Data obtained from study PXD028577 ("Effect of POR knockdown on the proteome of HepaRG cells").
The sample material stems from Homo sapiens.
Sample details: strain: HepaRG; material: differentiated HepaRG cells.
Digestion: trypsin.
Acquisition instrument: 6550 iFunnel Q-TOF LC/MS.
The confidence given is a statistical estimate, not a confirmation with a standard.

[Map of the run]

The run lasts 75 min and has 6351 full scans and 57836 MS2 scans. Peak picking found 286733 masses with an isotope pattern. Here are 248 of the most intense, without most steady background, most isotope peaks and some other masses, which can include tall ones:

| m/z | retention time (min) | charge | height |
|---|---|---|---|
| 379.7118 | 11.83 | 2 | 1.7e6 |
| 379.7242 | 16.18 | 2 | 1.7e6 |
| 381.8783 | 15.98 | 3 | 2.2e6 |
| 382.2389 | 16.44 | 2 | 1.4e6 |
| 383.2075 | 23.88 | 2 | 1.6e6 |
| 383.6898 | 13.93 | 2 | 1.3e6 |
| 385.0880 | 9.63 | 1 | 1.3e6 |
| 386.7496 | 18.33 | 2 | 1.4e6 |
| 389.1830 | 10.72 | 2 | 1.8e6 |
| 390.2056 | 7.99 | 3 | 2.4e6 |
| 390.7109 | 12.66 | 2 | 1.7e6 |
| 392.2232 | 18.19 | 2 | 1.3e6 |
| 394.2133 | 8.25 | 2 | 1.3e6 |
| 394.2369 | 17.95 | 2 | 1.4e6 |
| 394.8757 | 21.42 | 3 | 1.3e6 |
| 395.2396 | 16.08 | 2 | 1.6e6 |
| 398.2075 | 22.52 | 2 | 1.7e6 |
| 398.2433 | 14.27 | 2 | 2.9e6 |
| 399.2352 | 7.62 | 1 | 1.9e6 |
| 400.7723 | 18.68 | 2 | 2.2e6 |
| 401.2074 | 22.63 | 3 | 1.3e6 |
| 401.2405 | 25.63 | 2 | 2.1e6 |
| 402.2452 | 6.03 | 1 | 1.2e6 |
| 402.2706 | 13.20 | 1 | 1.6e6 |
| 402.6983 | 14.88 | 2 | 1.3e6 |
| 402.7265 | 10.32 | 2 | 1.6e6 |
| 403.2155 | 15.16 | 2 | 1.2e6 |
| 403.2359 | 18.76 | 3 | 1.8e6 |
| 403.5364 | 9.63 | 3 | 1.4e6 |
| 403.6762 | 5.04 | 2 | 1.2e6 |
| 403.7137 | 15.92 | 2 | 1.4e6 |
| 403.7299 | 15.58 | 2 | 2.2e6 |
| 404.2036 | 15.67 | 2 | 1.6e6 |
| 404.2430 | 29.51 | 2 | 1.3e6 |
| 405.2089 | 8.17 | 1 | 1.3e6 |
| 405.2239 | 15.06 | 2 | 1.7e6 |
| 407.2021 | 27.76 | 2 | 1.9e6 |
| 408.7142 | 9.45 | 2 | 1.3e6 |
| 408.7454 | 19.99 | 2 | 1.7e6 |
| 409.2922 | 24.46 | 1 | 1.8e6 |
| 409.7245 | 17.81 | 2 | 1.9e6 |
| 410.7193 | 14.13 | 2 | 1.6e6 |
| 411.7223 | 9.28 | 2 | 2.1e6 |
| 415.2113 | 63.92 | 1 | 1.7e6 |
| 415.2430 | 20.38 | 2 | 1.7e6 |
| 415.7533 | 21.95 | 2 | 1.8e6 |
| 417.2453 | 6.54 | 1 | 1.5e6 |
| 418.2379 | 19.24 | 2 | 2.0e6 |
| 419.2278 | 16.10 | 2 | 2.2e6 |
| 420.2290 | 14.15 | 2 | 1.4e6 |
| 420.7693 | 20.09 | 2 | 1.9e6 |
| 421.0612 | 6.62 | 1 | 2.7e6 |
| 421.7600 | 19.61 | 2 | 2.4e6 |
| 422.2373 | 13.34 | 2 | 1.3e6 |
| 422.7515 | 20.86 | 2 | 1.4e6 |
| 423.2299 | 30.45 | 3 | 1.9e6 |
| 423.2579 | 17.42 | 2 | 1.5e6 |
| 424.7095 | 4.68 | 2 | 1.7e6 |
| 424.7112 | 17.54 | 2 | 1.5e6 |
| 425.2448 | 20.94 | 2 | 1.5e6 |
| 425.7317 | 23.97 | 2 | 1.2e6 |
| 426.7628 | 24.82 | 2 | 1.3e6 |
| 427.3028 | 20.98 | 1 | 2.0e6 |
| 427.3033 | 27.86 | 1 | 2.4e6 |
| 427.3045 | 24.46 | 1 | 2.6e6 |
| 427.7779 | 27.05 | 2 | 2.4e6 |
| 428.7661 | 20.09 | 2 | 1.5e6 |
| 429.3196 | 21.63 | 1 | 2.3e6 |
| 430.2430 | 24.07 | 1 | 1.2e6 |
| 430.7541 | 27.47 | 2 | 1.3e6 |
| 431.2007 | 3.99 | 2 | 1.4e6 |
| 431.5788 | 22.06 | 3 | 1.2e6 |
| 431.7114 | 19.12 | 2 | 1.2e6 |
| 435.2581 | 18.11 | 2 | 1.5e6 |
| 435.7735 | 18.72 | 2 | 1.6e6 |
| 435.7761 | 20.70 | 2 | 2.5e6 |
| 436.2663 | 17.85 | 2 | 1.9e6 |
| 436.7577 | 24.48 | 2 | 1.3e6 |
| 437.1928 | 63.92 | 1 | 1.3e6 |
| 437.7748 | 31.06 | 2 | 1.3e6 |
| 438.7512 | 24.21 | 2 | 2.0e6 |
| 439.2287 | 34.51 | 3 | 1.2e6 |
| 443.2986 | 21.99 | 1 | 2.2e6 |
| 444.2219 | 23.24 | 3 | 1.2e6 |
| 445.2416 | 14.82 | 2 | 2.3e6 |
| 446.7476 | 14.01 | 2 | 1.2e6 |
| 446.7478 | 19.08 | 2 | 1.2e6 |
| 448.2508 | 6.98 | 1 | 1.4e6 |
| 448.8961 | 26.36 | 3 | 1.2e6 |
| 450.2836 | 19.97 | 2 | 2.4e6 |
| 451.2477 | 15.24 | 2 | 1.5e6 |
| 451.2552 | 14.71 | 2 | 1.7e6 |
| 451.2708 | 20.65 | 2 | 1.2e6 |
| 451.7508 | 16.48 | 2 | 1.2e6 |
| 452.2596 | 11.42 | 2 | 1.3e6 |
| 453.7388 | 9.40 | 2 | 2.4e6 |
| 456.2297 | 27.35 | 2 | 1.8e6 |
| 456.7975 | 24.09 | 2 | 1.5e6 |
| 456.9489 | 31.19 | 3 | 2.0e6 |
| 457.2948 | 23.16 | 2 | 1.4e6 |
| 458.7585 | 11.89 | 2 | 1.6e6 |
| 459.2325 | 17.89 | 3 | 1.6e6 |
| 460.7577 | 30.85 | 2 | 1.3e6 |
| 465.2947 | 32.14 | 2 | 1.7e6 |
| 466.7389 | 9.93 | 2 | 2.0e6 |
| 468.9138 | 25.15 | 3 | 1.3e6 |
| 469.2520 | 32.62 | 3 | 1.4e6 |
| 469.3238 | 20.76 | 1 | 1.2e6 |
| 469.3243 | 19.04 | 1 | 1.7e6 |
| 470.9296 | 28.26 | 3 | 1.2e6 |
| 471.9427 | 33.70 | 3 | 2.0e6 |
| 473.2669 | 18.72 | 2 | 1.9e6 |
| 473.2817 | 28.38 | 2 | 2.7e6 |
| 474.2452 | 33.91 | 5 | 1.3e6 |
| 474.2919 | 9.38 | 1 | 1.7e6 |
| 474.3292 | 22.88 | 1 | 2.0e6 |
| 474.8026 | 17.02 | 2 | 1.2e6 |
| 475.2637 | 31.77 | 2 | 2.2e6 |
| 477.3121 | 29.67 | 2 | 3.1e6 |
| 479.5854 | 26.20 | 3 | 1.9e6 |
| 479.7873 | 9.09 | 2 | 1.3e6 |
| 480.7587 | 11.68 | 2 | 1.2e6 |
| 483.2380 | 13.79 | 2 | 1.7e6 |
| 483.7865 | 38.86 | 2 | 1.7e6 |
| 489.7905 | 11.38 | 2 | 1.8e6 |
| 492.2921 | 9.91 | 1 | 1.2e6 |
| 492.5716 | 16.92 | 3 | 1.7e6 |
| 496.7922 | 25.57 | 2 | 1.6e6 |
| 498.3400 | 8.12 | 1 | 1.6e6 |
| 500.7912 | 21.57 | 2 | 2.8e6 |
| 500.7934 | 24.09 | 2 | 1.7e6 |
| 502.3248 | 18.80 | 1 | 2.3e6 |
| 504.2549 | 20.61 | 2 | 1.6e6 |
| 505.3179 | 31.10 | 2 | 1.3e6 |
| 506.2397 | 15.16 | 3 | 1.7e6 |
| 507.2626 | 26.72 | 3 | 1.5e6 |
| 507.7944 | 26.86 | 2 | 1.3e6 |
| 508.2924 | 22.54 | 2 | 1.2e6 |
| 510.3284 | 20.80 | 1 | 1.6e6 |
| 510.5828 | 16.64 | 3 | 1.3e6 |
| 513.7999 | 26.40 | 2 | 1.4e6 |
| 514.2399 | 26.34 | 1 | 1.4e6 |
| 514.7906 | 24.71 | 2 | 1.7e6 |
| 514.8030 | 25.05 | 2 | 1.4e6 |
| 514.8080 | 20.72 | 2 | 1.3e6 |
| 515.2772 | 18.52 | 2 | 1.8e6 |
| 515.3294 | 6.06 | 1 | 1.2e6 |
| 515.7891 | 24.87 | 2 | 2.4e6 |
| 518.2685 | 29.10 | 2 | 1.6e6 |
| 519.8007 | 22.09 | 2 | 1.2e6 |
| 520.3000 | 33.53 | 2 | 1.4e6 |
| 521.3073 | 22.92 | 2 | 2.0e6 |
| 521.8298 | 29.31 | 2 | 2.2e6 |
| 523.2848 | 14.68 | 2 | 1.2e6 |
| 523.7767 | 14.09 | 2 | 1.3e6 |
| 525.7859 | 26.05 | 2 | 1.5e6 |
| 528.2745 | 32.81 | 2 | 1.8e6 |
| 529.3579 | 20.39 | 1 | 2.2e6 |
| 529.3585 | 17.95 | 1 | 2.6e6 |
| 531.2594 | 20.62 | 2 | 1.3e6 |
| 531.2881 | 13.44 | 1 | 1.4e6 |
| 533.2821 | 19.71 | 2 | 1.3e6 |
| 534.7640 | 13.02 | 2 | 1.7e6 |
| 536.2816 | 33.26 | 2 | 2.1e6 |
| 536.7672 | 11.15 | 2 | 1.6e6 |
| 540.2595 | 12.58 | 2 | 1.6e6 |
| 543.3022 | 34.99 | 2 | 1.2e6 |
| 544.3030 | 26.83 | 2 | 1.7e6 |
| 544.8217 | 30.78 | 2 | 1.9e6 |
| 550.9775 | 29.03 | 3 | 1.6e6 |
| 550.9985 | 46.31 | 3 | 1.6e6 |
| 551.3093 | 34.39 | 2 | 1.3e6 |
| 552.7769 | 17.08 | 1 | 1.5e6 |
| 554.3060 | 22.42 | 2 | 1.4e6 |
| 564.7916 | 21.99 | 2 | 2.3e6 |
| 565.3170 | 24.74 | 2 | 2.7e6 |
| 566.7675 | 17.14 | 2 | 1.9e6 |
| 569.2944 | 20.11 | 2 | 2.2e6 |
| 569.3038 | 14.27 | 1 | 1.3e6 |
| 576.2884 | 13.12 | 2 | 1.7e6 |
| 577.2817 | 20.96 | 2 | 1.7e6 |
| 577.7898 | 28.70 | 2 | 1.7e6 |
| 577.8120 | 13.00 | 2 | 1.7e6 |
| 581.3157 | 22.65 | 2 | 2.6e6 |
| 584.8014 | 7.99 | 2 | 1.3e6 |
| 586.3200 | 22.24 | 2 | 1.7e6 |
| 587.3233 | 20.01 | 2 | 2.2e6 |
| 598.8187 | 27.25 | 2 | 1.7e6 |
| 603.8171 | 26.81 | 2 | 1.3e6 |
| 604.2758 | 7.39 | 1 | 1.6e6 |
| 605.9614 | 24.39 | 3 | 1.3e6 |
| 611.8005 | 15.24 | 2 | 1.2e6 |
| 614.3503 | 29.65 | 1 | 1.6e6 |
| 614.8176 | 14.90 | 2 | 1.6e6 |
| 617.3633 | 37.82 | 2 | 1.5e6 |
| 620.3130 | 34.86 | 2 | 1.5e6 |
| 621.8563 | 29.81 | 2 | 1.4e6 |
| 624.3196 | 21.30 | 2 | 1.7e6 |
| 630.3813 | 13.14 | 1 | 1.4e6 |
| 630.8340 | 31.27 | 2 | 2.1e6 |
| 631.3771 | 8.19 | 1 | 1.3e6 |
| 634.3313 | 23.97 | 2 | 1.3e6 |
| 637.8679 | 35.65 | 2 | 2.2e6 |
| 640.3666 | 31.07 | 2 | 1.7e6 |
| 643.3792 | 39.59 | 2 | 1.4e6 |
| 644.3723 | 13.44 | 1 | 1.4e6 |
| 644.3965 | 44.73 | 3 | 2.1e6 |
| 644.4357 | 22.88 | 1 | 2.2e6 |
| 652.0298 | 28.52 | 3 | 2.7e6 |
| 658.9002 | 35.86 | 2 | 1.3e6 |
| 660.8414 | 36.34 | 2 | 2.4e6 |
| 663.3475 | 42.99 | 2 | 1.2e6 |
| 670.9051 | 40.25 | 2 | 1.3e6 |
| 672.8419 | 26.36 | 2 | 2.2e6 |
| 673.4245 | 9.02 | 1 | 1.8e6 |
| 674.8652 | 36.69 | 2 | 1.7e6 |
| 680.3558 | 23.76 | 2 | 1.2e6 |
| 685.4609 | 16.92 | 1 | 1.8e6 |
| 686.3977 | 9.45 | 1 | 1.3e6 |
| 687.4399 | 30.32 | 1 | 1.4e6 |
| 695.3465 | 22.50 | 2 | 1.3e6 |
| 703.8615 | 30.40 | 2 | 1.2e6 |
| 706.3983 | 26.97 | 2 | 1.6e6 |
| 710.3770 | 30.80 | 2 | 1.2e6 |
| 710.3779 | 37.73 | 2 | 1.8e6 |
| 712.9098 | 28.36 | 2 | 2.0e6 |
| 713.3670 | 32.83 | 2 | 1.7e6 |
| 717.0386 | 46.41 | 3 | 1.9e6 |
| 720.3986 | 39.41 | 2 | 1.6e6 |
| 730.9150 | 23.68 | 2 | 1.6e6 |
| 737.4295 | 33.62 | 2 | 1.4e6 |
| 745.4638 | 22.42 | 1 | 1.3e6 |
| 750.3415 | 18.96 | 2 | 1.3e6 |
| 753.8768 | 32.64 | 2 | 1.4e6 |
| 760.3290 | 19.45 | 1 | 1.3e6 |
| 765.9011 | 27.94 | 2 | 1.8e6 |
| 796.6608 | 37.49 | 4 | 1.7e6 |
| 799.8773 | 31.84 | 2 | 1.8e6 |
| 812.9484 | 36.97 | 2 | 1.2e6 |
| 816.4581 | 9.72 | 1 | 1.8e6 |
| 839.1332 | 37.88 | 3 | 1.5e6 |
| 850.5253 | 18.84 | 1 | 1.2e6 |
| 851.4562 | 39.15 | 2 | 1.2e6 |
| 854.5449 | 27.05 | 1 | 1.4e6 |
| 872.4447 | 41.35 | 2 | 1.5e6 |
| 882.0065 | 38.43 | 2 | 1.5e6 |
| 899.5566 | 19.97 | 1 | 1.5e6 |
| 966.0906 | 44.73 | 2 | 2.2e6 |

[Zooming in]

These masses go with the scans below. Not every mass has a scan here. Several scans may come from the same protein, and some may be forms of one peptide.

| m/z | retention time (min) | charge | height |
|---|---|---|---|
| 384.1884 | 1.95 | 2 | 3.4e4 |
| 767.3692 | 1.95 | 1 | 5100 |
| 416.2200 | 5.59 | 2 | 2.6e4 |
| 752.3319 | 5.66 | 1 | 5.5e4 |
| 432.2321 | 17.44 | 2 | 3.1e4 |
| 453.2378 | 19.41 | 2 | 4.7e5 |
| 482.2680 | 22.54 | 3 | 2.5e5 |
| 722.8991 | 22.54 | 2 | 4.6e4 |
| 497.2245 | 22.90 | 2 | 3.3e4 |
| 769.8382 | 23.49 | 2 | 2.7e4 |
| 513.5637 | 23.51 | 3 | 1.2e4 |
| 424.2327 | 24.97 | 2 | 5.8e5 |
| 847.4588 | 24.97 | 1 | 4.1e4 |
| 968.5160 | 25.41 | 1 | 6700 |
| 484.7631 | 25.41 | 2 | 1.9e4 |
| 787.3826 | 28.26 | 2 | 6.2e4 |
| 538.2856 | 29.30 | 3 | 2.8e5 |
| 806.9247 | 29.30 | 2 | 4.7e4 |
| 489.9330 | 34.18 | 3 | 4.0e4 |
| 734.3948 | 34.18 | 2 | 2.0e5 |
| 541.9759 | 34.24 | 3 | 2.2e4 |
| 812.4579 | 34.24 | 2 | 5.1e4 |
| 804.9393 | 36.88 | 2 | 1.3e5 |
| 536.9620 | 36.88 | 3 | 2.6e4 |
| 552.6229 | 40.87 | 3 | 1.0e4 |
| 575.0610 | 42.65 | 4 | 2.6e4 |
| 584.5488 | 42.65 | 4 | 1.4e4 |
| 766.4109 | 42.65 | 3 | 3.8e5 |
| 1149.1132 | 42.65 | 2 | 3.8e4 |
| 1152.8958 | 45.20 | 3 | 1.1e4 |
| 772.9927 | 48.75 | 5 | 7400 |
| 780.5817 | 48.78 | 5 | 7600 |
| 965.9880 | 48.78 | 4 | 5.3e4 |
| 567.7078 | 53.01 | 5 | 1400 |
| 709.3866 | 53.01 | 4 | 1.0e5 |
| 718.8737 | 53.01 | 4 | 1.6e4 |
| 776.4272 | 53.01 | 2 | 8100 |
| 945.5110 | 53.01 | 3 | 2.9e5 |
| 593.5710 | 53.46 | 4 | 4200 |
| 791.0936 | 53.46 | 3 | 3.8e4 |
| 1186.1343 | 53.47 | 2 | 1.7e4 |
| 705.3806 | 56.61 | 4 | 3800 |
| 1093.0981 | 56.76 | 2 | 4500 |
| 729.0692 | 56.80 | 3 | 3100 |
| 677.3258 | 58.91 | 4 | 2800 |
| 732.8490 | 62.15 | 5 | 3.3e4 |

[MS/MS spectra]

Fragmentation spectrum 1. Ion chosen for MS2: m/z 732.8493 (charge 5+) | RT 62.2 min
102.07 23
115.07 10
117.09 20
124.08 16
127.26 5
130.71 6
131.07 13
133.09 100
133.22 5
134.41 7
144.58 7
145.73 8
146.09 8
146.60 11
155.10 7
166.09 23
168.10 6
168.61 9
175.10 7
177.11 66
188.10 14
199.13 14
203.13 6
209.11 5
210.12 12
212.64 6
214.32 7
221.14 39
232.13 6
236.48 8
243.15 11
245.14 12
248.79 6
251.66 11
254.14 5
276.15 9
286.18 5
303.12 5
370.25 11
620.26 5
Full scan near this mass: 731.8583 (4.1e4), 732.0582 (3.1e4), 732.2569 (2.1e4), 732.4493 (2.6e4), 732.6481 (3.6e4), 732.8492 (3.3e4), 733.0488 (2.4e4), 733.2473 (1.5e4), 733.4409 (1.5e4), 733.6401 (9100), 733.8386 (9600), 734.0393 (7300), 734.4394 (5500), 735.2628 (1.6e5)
Ions assigned: nothing assigned
Peptide matches: unknown

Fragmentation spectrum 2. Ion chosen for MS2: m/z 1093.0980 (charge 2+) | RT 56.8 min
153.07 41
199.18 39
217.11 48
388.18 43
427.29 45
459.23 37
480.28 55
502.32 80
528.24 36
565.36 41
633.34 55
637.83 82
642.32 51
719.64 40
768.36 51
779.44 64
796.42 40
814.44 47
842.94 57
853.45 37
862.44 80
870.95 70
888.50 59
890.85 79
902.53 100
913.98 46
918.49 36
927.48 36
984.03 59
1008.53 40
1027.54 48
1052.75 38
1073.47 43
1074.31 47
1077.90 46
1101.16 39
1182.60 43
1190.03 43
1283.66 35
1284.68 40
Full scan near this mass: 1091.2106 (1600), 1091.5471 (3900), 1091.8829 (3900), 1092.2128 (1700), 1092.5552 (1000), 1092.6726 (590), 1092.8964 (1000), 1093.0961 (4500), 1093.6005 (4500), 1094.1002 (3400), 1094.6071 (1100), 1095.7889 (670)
Ions assigned:
502.32	y5
902.53	y9
779.44	b7
1182.60	b12
1283.66	b13 +T
427.29	y4-H2O
Peptide matches:
  VPIPWVSGTSASTPVFGGILSL: 0.60
  other: 0.40

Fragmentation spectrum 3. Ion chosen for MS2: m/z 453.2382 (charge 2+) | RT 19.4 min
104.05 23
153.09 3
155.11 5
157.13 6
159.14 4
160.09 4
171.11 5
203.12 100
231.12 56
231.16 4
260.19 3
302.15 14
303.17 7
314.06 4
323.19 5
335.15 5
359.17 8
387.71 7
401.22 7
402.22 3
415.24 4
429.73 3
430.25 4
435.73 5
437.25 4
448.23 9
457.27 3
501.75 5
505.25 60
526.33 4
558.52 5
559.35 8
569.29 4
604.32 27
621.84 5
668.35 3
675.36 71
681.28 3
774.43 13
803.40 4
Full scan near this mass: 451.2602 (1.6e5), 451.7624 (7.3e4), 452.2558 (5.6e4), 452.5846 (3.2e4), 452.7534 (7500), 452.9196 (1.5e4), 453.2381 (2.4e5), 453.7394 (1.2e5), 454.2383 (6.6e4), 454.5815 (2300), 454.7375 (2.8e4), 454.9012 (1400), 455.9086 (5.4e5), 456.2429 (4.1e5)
Ions assigned:
303.17	y2 +QR
675.36	y5 +PFQ
774.43	y6 +V
387.71	y6²⁺
231.12	b2 +MV
203.12	a2
104.05	Imm-M
Peptide matches:
  MVPFQQR: 0.70
  other: 0.30

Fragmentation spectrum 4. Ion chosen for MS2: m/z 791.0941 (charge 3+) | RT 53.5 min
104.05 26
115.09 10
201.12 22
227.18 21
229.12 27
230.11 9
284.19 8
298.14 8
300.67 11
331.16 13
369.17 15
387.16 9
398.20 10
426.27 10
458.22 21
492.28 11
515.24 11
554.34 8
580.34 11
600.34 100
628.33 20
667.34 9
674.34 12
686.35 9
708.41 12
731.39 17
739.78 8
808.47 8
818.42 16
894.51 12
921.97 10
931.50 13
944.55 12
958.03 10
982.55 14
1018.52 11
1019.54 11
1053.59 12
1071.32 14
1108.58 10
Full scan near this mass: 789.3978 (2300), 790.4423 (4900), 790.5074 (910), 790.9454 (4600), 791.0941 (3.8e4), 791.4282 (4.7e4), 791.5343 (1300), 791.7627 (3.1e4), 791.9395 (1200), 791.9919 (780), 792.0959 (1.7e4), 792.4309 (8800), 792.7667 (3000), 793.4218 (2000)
Ions assigned:
600.34	y6
300.67	y6²⁺
731.39	y7 +M
818.42	y8 +S
931.50	y9 +L
1018.52	y10 +S
229.12	b2 +DL
458.22	b5 +SAA
515.24	b6 +G
628.33	b7 +I
982.55	b11
1053.59	b12 +A
686.35	y14-H2O²⁺
298.14	b3-H2O
369.17	b4-H2O
667.34	b8-H2O
201.12	a2
227.18	int LL
230.11	int TQ
284.19	int IGL
104.05	Imm-M
Peptide matches:
  DLSAAGIGLLAAATQSLSMPASLGR: 0.90

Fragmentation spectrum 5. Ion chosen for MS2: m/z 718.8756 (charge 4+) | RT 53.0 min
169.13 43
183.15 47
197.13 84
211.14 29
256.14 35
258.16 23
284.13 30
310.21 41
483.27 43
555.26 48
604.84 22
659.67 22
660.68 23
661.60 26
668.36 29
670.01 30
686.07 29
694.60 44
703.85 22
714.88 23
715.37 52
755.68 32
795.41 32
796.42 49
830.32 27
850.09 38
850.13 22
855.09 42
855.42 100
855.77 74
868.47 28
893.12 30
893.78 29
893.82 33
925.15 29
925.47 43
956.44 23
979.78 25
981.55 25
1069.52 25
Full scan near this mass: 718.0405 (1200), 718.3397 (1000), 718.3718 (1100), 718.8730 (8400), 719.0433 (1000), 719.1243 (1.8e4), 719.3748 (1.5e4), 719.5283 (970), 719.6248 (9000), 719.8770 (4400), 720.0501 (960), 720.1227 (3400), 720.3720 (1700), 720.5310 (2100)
Ions assigned: nothing assigned
Peptide matches: unidentified

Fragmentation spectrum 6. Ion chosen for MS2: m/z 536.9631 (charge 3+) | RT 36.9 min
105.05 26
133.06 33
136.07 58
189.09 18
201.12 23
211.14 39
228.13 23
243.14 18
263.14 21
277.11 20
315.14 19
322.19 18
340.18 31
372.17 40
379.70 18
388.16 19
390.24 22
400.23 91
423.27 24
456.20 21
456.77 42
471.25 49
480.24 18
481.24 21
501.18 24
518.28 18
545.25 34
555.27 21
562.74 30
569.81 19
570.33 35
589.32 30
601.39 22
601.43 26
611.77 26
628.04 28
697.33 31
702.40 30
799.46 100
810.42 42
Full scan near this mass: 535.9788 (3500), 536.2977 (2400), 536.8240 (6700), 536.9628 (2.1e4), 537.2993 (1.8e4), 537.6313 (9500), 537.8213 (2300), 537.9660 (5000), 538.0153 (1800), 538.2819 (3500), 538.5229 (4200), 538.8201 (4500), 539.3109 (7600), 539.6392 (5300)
Ions assigned:
589.32	y5
702.40	y6 +L
799.46	y7 +P
400.23	y7²⁺
456.77	y8²⁺ +L
569.81	y10²⁺ +PE
372.17	b3 +IEE
471.25	b4 +V
697.33	b6 +PE
810.42	b7 +L
340.18	int PEL
Peptide matches:
  IEEVPELPLVVEDK: 0.90

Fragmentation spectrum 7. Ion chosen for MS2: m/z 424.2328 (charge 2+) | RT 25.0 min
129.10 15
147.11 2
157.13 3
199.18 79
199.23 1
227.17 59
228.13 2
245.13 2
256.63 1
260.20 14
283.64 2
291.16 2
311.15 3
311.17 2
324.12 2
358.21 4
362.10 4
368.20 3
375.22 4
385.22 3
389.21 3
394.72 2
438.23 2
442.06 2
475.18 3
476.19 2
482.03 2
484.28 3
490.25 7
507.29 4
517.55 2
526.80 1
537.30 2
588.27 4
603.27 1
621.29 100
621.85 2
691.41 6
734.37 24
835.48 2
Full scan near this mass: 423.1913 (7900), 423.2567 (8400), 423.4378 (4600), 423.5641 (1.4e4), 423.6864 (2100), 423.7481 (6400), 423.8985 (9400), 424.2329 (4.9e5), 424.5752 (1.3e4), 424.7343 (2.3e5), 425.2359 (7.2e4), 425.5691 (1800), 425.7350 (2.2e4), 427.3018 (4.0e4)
Ions assigned:
147.11	y1 +K
260.20	y2 +L
375.22	y3 +D
490.25	y4 +D
621.29	y5 +M
311.15	y5²⁺
734.37	y6 +L
227.17	b2 +LL
358.21	b3 +M
588.27	b5 +DD
129.10	y1-H2O
603.27	y5-H2O
199.18	a2
362.10	int MDD
475.18	int LMDD
Peptide matches:
  LLMDDLK: 0.99

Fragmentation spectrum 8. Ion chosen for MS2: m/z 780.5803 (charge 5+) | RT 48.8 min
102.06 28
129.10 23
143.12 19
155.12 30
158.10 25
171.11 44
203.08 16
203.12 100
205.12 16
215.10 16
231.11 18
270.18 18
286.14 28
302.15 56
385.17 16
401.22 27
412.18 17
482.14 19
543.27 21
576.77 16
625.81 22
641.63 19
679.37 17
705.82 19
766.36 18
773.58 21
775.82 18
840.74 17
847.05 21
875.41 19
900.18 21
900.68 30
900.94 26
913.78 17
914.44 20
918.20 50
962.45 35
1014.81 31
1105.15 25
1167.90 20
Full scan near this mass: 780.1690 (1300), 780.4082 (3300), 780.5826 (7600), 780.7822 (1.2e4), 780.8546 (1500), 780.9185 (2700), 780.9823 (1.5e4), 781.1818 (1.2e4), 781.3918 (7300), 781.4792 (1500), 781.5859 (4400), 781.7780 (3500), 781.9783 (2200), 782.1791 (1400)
Ions assigned: nothing assigned
Peptide matches: unidentified

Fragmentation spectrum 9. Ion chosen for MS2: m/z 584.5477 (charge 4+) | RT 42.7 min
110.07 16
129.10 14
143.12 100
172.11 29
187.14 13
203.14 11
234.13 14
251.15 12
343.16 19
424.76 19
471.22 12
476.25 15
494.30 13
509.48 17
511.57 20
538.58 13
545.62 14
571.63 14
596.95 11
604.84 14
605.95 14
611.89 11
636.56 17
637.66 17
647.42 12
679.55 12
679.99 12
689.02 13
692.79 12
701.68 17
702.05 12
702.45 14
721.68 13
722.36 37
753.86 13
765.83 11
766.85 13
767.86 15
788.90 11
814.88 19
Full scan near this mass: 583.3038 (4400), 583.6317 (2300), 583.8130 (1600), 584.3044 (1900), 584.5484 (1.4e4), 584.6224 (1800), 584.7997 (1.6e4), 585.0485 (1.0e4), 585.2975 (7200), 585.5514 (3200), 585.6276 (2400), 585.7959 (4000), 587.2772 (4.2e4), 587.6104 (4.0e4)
Ions assigned: nothing assigned
Peptide matches: not identified

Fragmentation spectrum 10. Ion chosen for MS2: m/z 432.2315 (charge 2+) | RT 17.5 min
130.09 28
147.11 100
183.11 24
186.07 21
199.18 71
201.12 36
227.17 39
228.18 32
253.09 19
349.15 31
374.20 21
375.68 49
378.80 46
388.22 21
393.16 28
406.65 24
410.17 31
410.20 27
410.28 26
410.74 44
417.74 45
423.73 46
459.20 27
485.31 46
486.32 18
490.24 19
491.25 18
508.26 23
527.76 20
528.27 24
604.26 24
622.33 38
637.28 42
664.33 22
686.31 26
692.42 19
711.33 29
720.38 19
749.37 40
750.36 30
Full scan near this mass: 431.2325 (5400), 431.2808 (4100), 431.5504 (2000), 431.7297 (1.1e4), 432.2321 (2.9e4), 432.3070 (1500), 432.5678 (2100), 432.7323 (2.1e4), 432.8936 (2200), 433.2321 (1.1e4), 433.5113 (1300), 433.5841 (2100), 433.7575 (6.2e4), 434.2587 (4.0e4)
Relative to scan 7, the neutral mass is about 16.00 Da heavier. The peaks in common include scan 7's b2, y1 and y4. Moved by the same mass: that scan's b3 to 374.20, b5 to 604.26, y5 to 637.28, y6 to 750.36.
Ions assigned:
147.11	y1 +K
490.24	y4 +DDL
637.28	y5 +M[Oxidation]
750.36	y6 +L
375.68	y6²⁺
227.17	b2 +LL
374.20	b3 +M[Oxidation]
604.26	b5 +DD
130.09	y1-NH3
199.18	a2
Peptide matches:
  LLM[Oxidation]DDLK: 0.99

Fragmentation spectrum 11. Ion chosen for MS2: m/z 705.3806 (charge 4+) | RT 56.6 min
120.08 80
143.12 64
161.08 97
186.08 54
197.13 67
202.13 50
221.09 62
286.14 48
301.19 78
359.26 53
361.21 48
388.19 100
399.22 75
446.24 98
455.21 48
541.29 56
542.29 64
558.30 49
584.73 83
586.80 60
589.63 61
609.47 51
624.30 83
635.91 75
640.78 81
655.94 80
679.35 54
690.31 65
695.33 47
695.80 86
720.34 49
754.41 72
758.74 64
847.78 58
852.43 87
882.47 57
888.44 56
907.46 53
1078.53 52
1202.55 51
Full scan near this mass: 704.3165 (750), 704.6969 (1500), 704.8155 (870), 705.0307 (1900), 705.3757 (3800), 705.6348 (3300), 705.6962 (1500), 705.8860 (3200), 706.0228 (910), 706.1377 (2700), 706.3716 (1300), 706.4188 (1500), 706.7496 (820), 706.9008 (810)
Ions assigned:
359.26	y3 +VLK
882.47	y8
120.08	Imm-F
Peptide matches:
  IVAFADAAVEPIDFPIAPVYAASMVLK: 0.60
  other: 0.40

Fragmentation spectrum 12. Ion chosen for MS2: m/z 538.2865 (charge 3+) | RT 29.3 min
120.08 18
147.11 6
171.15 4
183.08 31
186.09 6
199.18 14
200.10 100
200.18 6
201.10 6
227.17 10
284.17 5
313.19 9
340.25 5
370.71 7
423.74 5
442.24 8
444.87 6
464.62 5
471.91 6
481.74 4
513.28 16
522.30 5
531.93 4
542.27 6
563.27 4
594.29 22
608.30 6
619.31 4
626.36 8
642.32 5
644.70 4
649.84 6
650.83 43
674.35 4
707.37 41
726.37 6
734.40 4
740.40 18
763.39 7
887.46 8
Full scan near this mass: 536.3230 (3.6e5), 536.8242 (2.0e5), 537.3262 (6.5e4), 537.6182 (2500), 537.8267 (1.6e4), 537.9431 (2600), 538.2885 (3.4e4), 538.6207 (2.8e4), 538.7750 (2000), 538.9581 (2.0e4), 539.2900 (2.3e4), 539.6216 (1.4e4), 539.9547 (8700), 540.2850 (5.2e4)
Ions assigned:
147.11	y1 +K
284.17	y2 +H
442.24	y4 +SA
513.28	y5 +A
626.36	y6 +L
740.40	y7 +N
370.71	y7²⁺
887.46	y8 +F
594.29	y11²⁺ +NDA
650.83	y12²⁺ +I
707.37	y13²⁺ +I
200.10	b2 +AQ
313.19	b3 +I
726.37	b7
642.32	y12-NH3²⁺
183.08	b2-NH3
522.30	b5-H2O
199.18	int II-CO
227.17	int II
120.08	Imm-F
Peptide matches:
  AQIINDAFNLASAHK: 0.99

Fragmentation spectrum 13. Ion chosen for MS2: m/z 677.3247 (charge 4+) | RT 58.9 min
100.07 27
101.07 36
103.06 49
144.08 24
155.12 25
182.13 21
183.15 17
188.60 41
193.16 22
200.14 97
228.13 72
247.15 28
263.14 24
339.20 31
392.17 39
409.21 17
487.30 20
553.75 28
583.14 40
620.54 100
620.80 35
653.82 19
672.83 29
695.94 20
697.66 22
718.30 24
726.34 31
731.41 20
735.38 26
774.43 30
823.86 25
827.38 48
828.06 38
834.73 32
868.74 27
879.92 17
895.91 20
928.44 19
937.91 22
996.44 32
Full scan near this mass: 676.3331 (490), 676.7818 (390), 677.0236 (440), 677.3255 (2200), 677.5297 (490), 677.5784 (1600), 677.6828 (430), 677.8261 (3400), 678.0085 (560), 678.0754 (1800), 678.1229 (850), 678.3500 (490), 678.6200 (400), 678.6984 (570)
Ions assigned: nothing assigned
Peptide matches: unassigned

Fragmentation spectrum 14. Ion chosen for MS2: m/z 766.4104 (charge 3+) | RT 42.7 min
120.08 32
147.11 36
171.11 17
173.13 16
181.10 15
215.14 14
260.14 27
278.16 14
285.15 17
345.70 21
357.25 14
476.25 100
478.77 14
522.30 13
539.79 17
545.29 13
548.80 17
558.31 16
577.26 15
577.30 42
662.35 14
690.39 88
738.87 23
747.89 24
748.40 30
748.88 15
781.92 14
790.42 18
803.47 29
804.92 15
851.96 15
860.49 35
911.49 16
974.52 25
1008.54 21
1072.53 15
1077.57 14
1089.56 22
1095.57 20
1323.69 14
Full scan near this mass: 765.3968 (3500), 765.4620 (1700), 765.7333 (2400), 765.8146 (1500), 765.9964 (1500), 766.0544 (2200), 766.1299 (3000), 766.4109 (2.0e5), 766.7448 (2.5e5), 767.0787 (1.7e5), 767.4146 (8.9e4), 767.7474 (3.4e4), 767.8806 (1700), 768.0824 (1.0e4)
Ions assigned:
147.11	y1 +K
278.16	y2 +M
476.25	y4 +PT
577.30	y5 +T
690.39	y6 +L
345.70	y6²⁺
803.47	y7 +L
860.49	y8 +G
974.52	y9 +N
1089.56	y10 +D
545.29	y10²⁺
171.11	b2 +GI
522.30	b5 +TLH
748.40	b7 +PE
1008.54	b9 +LF
1095.57	b10 +S
1323.69	b12 +ID
662.35	b12²⁺
747.89	b14²⁺ +NG
911.49	b17²⁺ +LLT
260.14	y2-H2O
181.10	y3-H2O²⁺
478.77	y9-H2O²⁺
1072.53	y10-NH3
1077.57	b10-H2O
738.87	b14-H2O²⁺
851.96	b16-H2O²⁺
215.14	int IT
285.15	int NGL
120.08	Imm-F
Peptide matches:
  GITLHPELFSIDNGLLTPTMK: 0.99

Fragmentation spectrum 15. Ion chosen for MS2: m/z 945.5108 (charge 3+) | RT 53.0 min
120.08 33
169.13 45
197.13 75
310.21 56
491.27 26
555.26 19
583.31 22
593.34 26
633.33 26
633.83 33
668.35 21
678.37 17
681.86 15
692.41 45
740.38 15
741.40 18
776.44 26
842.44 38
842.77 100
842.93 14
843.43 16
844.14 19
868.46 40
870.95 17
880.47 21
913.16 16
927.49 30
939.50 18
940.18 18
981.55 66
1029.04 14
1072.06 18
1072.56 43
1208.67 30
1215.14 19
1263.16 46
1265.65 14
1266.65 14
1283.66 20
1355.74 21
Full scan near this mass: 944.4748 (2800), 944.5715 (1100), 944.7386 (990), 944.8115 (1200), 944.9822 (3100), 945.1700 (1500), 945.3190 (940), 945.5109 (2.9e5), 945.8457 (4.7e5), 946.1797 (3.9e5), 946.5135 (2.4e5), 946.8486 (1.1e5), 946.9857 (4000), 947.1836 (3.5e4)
Ions assigned:
555.26	y4
668.35	y5 +I
868.46	y7 +SL
981.55	y8 +L
491.27	y8²⁺
1208.67	y11 +GGI
1355.74	y12 +F
678.37	y12²⁺
776.44	y14²⁺ +PV
1072.06	y21²⁺
1263.16	y24²⁺ +PWV
842.44	y24³⁺
197.13	b2 +VP
310.21	b3 +I
593.34	b5 +PW
692.41	b6 +V
1283.66	b13
1265.65	b13-H2O
169.13	a2
939.50	parent-H2O³⁺
120.08	Imm-F
842.77	y24³⁺ iso1
1072.56	y21²⁺ iso1
1266.65	b13-H2O iso1
Peptide matches:
  VPIPWVSGTSASTPVFGGILSLINEHR: 0.85
  other: 0.15

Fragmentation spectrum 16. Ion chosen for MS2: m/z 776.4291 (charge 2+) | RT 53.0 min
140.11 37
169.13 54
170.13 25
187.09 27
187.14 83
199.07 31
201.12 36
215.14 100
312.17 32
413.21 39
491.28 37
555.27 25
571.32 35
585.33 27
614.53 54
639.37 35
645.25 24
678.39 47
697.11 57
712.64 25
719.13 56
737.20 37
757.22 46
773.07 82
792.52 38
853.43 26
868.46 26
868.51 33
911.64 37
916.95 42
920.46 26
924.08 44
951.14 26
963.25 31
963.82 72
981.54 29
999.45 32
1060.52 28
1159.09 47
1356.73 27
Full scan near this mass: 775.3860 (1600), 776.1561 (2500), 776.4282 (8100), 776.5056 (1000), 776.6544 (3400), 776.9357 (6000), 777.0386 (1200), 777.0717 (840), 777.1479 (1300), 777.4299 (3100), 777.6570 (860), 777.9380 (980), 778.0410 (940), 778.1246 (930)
Ions assigned:
312.17	y2 +HR
555.27	y4 +NE
868.46	y7 +SLI
981.54	y8 +L
491.28	y8²⁺
678.39	y12²⁺
571.32	b6
169.13	a2
Peptide matches:
  PVFGGILSLINEHR: 0.30
  other: 0.70

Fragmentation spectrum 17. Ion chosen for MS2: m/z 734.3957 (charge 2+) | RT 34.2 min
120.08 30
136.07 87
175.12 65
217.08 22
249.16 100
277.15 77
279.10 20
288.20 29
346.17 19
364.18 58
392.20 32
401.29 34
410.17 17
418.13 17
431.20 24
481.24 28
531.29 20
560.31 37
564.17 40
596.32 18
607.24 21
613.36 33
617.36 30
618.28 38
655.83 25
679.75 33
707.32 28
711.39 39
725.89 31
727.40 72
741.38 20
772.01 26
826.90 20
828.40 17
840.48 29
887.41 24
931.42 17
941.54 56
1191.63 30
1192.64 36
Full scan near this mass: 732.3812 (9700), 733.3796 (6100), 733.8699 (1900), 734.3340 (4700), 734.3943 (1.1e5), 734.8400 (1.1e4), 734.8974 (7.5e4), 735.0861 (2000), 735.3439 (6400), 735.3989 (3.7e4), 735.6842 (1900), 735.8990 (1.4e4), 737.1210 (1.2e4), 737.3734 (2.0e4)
Ions assigned:
175.12	y1 +R
288.20	y2 +I
613.36	y5 +PDL
727.40	y6 +N
840.48	y7 +L
941.54	y8 +T
1191.63	y10 +SY
596.32	y10²⁺
277.15	b2 +YL
364.18	b3 +S
741.38	b6 +YTL
346.17	b3-H2O
249.16	a2
136.07	Imm-Y
Peptide matches:
  YLSYTLNPDLIR: 0.99

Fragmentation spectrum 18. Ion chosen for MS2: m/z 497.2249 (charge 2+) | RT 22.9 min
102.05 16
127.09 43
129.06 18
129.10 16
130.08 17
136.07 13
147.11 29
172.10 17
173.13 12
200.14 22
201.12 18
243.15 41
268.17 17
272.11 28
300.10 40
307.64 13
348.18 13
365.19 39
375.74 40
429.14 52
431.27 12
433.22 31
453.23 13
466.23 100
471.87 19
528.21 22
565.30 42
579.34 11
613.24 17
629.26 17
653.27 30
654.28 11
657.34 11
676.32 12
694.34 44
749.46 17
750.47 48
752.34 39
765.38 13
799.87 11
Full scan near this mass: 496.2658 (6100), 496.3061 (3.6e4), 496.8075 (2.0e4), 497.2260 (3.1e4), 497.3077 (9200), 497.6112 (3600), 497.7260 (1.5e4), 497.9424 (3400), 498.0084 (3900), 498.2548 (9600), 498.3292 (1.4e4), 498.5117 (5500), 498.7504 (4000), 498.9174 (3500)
Ions assigned:
147.11	y1 +K
365.19	y3 +SM
466.23	y4 +T
565.30	y5 +V
694.34	y6 +E
300.10	b3 +C[Pyro-carbamidomethyl]GV
429.14	b4 +E
528.21	b5 +V
629.26	b6 +T
129.10	y1-H2O
272.11	a3
Peptide matches:
  C[Pyro-carbamidomethyl]GVEVTSMK: 0.65
  other: 0.35

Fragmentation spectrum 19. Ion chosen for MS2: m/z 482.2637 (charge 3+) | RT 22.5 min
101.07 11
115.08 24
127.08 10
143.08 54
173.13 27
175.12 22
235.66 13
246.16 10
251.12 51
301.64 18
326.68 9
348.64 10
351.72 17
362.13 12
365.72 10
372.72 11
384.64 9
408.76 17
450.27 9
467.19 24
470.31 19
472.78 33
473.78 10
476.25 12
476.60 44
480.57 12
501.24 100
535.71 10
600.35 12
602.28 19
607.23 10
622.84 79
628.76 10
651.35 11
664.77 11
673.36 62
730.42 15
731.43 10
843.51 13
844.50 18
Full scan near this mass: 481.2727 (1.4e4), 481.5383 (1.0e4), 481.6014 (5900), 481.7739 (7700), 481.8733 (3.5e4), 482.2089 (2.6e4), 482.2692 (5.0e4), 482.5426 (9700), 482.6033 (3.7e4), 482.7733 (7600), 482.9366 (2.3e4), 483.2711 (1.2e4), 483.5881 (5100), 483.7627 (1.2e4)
Ions assigned:
175.12	y1 +R
501.24	y4 +PND
251.12	y4²⁺
602.28	y5 +T
622.84	y10²⁺
673.36	y11²⁺ +T
470.31	b4
235.66	b4²⁺
730.42	b6 +PY
365.72	b6²⁺
843.51	b7 +L
472.78	b8²⁺ +T
173.13	a2
Peptide matches:
  VTLRPYLTPNDR: 0.90

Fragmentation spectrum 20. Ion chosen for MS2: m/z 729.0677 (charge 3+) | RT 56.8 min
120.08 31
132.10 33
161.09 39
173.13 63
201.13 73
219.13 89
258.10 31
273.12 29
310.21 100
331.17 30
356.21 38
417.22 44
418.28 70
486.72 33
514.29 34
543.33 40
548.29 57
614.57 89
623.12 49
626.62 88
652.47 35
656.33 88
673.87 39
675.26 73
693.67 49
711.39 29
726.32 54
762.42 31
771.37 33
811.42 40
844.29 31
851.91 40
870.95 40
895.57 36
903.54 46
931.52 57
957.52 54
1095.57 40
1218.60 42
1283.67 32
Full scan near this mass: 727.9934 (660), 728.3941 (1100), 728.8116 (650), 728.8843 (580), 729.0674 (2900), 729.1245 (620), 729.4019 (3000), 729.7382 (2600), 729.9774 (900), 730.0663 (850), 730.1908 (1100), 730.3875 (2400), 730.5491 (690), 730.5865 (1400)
Compared with scan 15, the neutral mass is about 649.33 Da lighter. Shared peaks include scan 15's b3 and b13. Moved by the same mass: scan 15's y7 to 219.13 (y2 here).
Ions assigned:
132.10	y1 +L
219.13	y2 +S
310.21	b3 +VPI
1095.57	b11
1283.67	b13 +ST
120.08	Imm-F
Peptide matches:
  VPIPWVSGTSASTPVFGGILSL: 0.60
  other: 0.40

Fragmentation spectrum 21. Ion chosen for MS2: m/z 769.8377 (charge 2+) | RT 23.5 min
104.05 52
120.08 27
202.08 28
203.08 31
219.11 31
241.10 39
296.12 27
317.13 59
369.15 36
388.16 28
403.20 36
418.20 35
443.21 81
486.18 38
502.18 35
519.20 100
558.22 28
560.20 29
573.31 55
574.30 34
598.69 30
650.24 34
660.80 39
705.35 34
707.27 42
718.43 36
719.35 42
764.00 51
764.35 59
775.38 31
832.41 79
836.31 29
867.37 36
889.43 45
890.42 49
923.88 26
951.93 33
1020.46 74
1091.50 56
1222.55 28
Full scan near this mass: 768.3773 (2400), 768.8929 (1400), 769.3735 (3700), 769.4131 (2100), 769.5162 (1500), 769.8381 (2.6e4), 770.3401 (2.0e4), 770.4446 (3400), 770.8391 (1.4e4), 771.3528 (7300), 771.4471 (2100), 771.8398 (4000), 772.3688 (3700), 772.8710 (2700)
Ions assigned:
403.20	y3 +NNR
573.31	y5 +GI
775.38	y7 +AM
832.41	y8 +G
889.43	y9 +G
1020.46	y10 +M
1091.50	y11 +A
1222.55	y12 +M
317.13	b3 +MGQ
519.20	b5 +MA
650.24	b6 +M
707.27	b7 +G
502.18	b5-NH3
104.05	Imm-M
Peptide matches:
  MGQMAMGGAMGINNR: 0.99

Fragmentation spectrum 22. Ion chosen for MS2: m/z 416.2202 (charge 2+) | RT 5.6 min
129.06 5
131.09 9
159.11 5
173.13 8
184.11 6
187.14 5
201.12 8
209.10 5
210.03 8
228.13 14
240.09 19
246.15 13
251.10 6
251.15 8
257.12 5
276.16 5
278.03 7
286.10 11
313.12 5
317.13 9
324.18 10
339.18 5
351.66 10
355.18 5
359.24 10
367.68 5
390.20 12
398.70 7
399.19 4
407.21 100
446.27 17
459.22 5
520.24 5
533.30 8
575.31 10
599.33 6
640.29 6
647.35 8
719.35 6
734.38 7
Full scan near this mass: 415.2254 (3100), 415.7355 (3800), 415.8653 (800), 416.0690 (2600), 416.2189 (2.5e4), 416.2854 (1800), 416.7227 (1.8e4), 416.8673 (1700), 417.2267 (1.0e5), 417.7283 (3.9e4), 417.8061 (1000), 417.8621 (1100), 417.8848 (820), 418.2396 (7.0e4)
Ions assigned:
246.15	y2 +AR
359.24	y3 +L
446.27	y4 +S
575.31	y5 +E
640.29	b6-NH3
407.21	parent-H2O²⁺
Peptide matches:
  QQESLAR: 0.98

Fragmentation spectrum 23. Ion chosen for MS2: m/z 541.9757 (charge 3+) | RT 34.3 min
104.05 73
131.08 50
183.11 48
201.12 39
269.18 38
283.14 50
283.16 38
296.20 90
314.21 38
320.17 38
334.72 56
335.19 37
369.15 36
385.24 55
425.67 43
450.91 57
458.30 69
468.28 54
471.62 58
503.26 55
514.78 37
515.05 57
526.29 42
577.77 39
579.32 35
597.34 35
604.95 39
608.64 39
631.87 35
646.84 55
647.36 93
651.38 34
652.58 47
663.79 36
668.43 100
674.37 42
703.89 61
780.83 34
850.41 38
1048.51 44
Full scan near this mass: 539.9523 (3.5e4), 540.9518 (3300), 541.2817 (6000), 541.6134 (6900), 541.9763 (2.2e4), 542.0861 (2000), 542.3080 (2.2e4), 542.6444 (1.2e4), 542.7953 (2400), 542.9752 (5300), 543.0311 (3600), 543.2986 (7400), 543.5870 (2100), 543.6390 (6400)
Ions assigned:
458.30	y4
668.43	y6 +PI
334.72	y6²⁺
385.24	y7²⁺ +T
201.12	b2 +IS
314.21	b3 +L
468.28	b5 +PG
647.36	y13-NH3²⁺
703.89	y14-NH3²⁺
183.11	b2-H2O
296.20	b3-H2O
579.32	b6-NH3
283.14	int PGQ
104.05	Imm-M
Peptide matches:
  ISLPGQMAGTPITPLK: 0.90

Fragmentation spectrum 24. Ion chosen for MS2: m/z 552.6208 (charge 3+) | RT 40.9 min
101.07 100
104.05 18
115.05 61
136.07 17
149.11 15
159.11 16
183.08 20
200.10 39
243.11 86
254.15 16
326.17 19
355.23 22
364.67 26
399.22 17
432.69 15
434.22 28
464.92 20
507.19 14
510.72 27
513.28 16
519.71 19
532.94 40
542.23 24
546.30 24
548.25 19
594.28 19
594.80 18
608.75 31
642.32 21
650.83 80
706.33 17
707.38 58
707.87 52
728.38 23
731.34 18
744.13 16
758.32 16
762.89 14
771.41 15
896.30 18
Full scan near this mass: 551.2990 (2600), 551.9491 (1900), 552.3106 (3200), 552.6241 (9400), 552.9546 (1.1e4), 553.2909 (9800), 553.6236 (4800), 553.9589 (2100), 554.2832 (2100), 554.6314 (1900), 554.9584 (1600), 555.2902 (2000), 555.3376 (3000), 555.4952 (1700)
Ions assigned:
513.28	y5
650.83	y12²⁺
434.22	y12³⁺
707.38	y13²⁺ +I
771.41	y14²⁺ +Q
115.05	b1 +[Carbamyl]-A
243.11	b2 +Q
642.32	y12-NH3²⁺
762.89	y14-NH3²⁺
101.07	Imm-Q
Peptide matches:
  [Carbamyl]-AQIINDAFNLASAHK: 0.35
  other: 0.65

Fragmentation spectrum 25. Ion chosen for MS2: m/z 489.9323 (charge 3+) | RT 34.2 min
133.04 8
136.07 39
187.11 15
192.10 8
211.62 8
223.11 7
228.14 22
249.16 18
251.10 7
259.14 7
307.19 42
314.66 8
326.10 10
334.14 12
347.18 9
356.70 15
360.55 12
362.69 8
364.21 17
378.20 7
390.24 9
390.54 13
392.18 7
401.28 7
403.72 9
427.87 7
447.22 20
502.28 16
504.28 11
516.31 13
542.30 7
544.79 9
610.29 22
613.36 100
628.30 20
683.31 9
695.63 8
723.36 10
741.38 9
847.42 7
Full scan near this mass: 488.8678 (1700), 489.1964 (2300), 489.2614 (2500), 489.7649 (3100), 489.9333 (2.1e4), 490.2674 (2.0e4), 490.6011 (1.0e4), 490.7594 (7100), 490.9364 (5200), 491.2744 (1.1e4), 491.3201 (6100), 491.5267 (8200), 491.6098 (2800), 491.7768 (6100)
Ions assigned:
401.28	y3 +LIR
516.31	y4 +D
613.36	y5 +P
307.19	y5²⁺
364.21	y6²⁺ +N
628.30	b5
741.38	b6 +L
259.14	b2-H2O
610.29	b5-H2O
723.36	b6-H2O
249.16	a2
223.11	int SY-CO
251.10	int SY
136.07	Imm-Y
Peptide matches:
  YLSYTLNPDLIR: 0.90

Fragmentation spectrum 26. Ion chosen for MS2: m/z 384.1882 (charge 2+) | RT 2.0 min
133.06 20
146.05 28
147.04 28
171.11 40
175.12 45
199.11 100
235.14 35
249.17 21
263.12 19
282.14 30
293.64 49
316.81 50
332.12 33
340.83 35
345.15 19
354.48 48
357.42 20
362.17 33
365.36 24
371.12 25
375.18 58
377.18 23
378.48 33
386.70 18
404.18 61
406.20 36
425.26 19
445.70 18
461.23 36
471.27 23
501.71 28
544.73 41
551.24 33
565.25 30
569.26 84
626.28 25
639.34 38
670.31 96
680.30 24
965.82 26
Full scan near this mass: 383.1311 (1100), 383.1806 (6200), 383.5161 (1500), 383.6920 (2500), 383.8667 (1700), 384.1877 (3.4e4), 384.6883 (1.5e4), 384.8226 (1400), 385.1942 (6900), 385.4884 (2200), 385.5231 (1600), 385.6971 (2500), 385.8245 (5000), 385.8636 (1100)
Ions assigned:
175.12	y1 +R
406.20	y4 +GSS
569.26	y5 +Y
670.31	y6 +T
199.11	b2 +PT
362.17	b3 +Y
171.11	a2
375.18	parent-H2O²⁺
Peptide matches:
  PTYGSSR: 0.95

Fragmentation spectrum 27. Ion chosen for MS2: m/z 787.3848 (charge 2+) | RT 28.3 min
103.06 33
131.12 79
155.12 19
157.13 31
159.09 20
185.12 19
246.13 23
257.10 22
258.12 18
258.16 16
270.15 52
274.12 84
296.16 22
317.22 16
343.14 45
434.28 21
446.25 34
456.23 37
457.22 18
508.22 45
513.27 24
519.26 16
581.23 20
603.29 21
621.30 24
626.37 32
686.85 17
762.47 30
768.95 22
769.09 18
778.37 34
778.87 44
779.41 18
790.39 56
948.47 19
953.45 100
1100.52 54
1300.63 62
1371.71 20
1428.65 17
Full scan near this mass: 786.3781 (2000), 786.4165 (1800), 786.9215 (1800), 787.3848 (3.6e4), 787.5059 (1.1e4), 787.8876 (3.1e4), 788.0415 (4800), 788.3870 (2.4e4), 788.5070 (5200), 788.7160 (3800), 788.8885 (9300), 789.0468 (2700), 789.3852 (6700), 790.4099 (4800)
Ions assigned:
317.22	y3 +VAK
790.39	y7
953.45	y8 +Y
1100.52	y9 +F
1300.63	y11 +SL
274.12	b2 +LC[Carbamidomethyl]
621.30	b5 +SLF
343.14	b3-H2O
456.23	b4-H2O
603.29	b5-H2O
246.13	a2
778.37	parent-H2O²⁺
778.87	parent-NH3²⁺
508.22	int C[Carbamidomethyl]SLF
Peptide matches:
  LC[Carbamidomethyl]SLFYTNEEVAK: 0.90

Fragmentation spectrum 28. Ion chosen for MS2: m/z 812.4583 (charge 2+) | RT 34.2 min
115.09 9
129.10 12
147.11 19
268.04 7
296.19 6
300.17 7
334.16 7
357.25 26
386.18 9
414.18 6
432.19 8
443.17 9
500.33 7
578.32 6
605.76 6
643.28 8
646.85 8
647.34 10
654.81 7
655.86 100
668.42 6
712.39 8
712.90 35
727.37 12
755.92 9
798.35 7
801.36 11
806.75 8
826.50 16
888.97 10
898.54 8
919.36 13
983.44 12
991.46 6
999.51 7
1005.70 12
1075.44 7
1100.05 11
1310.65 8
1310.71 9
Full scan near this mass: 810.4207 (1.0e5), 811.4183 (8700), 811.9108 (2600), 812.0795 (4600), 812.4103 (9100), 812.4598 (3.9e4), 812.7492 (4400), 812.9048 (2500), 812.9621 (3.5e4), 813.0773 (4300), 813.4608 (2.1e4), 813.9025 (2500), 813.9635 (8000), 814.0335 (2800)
Ions assigned:
147.11	y1 +K
357.25	y3 +PL
668.42	y6 +PIT
826.50	y8 +GT
1310.71	y13
655.86	y13²⁺
712.39	y14²⁺ +L
755.92	y15²⁺ +S
727.37	b7
129.10	y1-H2O
646.85	y13-H2O²⁺
647.34	y13-NH3²⁺
578.32	b6-H2O
414.18	int PGQM
Peptide matches:
  ISLPGQMAGTPITPLK: 0.99

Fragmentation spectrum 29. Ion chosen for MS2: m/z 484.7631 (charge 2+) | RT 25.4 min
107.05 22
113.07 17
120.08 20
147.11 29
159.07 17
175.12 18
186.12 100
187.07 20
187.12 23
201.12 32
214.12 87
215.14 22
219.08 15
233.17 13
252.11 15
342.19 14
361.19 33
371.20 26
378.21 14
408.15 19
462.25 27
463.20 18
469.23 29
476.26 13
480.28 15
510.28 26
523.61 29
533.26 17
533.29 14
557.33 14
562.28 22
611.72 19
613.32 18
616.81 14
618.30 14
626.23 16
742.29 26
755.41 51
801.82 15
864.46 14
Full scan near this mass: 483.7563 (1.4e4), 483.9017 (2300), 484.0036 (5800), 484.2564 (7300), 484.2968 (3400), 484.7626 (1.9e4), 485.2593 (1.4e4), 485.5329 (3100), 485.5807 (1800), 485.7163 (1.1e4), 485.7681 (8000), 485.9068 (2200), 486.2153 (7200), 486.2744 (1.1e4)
Ions assigned:
147.11	y1 +K
480.28	y4 +GYL
755.41	y6 +FQ
378.21	y6²⁺
214.12	b2 +NV
361.19	b3 +F
186.12	a2
476.26	parent-NH3²⁺
120.08	Imm-F
Peptide matches:
  NVFQGYLK: 0.85
  other: 0.15

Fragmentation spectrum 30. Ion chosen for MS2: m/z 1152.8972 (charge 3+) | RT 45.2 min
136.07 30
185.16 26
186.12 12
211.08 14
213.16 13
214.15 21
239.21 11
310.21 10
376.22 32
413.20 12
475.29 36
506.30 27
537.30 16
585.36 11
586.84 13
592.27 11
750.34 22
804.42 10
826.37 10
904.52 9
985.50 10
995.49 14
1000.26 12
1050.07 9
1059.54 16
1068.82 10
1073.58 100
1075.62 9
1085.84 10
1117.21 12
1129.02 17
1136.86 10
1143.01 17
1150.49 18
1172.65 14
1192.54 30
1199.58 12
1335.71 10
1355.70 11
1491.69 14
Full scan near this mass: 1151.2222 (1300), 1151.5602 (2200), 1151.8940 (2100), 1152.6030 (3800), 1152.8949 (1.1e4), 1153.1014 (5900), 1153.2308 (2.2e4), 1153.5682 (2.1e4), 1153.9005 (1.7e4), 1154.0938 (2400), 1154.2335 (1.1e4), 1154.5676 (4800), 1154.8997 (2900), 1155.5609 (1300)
Ions assigned:
506.30	y4
1073.58	y9
537.30	y9²⁺
1172.65	y10 +V
586.84	y10²⁺
1335.71	y11 +Y
1199.58	y21²⁺
1491.69	y26²⁺
213.16	b2 +LV
376.22	b3 +Y
475.29	b4 +V
750.34	b6 +C[Carbamidomethyl]D
1059.54	b9 +PVL
1143.01	b20²⁺
1192.54	b21²⁺ +V
185.16	a2
136.07	Imm-Y
Peptide matches:
  LVYVC[Carbamidomethyl]DPVLGDKWDGEGSMYVPEDLLPVYK: 0.90

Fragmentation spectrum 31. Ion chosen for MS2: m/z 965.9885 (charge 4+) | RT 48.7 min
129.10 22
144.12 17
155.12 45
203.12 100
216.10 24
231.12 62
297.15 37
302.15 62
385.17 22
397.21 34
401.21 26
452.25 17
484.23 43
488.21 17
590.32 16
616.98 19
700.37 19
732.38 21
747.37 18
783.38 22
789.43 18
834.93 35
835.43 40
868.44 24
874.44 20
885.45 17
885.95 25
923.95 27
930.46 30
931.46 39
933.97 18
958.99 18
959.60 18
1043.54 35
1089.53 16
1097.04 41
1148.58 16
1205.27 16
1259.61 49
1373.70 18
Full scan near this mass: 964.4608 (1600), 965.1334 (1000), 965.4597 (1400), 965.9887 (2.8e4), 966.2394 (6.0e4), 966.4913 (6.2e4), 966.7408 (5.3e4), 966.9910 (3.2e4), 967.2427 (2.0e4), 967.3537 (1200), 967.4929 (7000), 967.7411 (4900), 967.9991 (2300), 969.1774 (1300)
Ions assigned:
397.21	y3 +YSK
484.23	y4 +S
783.38	y7 +DAI
930.46	y8 +F
1043.54	y9 +L
1259.61	y11 +SE
834.93	y15²⁺
885.45	y16²⁺ +T
231.12	b2 +VM
302.15	b3 +A
401.21	b4 +V
700.37	b7 +DAL
868.44	b18²⁺
1097.04	b22²⁺
129.10	y1-H2O
933.97	y17-NH3²⁺
923.95	b19-H2O²⁺
203.12	a2
216.10	int NT
297.15	int PAQ
385.17	int PASE
835.43	y15²⁺ iso1
885.95	y16²⁺ iso1
Peptide matches:
  VMAVDALASSHPLSTPASEINTPAQISELFDAISYSK: 0.90

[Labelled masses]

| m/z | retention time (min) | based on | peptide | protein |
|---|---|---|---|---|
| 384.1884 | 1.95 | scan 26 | PTYGSSR | TRA2B |
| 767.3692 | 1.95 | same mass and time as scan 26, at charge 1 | PTYGSSR | TRA2B |
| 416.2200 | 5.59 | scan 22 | QQESLAR | BCKDHA |
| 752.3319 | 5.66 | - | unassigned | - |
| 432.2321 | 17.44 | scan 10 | LLM[Oxidation]DDLK | ACSL1 |
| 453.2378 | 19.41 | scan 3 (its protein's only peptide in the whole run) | MVPFQQR (uncertain) | TNS1, if the peptide is right (rests on one peptide) |
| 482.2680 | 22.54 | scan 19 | VTLRPYLTPNDR | ANPEP |
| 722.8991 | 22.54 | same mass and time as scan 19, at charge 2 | VTLRPYLTPNDR | ANPEP |
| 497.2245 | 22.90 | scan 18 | C[Pyro-carbamidomethyl]GVEVTSMK (uncertain) | ACSL1, if the peptide is right |
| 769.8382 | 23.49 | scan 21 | MGQMAMGGAMGINNR | NONO |
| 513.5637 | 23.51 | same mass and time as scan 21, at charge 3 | MGQMAMGGAMGINNR | NONO |
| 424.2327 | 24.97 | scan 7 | LLMDDLK | ACSL1 |
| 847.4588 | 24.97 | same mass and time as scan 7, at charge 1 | LLMDDLK | ACSL1 |
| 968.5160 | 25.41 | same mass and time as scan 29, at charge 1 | NVFQGYLK | ACSL1 |
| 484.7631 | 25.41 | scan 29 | NVFQGYLK | ACSL1 |
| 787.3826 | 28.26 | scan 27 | LC[Carbamidomethyl]SLFYTNEEVAK | MATR3 |
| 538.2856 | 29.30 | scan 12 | AQIINDAFNLASAHK | ANPEP |
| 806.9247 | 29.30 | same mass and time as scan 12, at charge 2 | AQIINDAFNLASAHK | ANPEP |
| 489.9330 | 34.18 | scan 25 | YLSYTLNPDLIR | ANPEP |
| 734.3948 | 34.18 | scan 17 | YLSYTLNPDLIR | ANPEP |
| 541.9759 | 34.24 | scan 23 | ISLPGQMAGTPITPLK | GORASP2 |
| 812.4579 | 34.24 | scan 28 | ISLPGQMAGTPITPLK | GORASP2 |
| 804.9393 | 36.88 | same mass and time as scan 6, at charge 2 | IEEVPELPLVVEDK | RPL4 |
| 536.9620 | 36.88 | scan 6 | IEEVPELPLVVEDK | RPL4 |
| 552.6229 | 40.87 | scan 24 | [Carbamyl]-AQIINDAFNLASAHK (only a guess) | ANPEP, if the peptide is right |
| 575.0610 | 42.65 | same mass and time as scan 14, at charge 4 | GITLHPELFSIDNGLLTPTMK | ACSL1 |
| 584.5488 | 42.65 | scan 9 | unassigned | - |
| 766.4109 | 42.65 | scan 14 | GITLHPELFSIDNGLLTPTMK | ACSL1 |
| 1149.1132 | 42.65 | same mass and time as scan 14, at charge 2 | GITLHPELFSIDNGLLTPTMK | ACSL1 |
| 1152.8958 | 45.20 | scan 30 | LVYVC[Carbamidomethyl]DPVLGDKWDGEGSMYVPEDLLPVYK | PDXK |
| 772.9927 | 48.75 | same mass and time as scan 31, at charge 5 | VMAVDALASSHPLSTPASEINTPAQISELFDAISYSK | ANPEP |
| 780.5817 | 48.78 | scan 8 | unassigned | - |
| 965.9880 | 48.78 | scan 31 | VMAVDALASSHPLSTPASEINTPAQISELFDAISYSK | ANPEP |
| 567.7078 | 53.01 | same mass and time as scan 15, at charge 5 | VPIPWVSGTSASTPVFGGILSLINEHR | TPP1 |
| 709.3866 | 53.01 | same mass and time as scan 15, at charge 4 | VPIPWVSGTSASTPVFGGILSLINEHR | TPP1 |
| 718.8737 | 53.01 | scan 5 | unassigned | - |
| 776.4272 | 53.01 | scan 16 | PVFGGILSLINEHR (only a guess) | TPP1, if the peptide is right |
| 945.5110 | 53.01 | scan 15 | VPIPWVSGTSASTPVFGGILSLINEHR | TPP1 |
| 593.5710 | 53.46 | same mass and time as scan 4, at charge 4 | DLSAAGIGLLAAATQSLSMPASLGR | MATR3 |
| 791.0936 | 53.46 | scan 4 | DLSAAGIGLLAAATQSLSMPASLGR | MATR3 |
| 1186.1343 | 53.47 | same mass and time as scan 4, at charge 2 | DLSAAGIGLLAAATQSLSMPASLGR | MATR3 |
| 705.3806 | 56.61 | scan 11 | IVAFADAAVEPIDFPIAPVYAASMVLK (uncertain) | ACAT1, if the peptide is right |
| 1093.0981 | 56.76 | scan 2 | VPIPWVSGTSASTPVFGGILSL (uncertain) | TPP1, if the peptide is right |
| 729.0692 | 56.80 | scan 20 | VPIPWVSGTSASTPVFGGILSL (uncertain) | TPP1, if the peptide is right |
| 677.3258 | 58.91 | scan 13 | unassigned | - |
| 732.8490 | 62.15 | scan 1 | unassigned | - |

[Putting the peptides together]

- Scans 4 and 27: 2 peptides of Matrin-3 (MATR3, P43243). These scans cover residues 20-44 and 805-817 of its 847 residues.
- Scans 7, 10, 14 and 29: 3 peptides of Long-chain-fatty-acid--CoA ligase 1 (ACSL1, P33121). These scans cover residues 350-356, 514-521 and 655-675 of its 698 residues. Scan 18 may belong here too.
- Scans 12, 17, 19, 25 and 31: 4 peptides of Aminopeptidase N (ANPEP, P15144). These scans cover residues 87-98, 443-479, 659-673 and 844-855 of its 967 residues. Scan 24 may belong here too.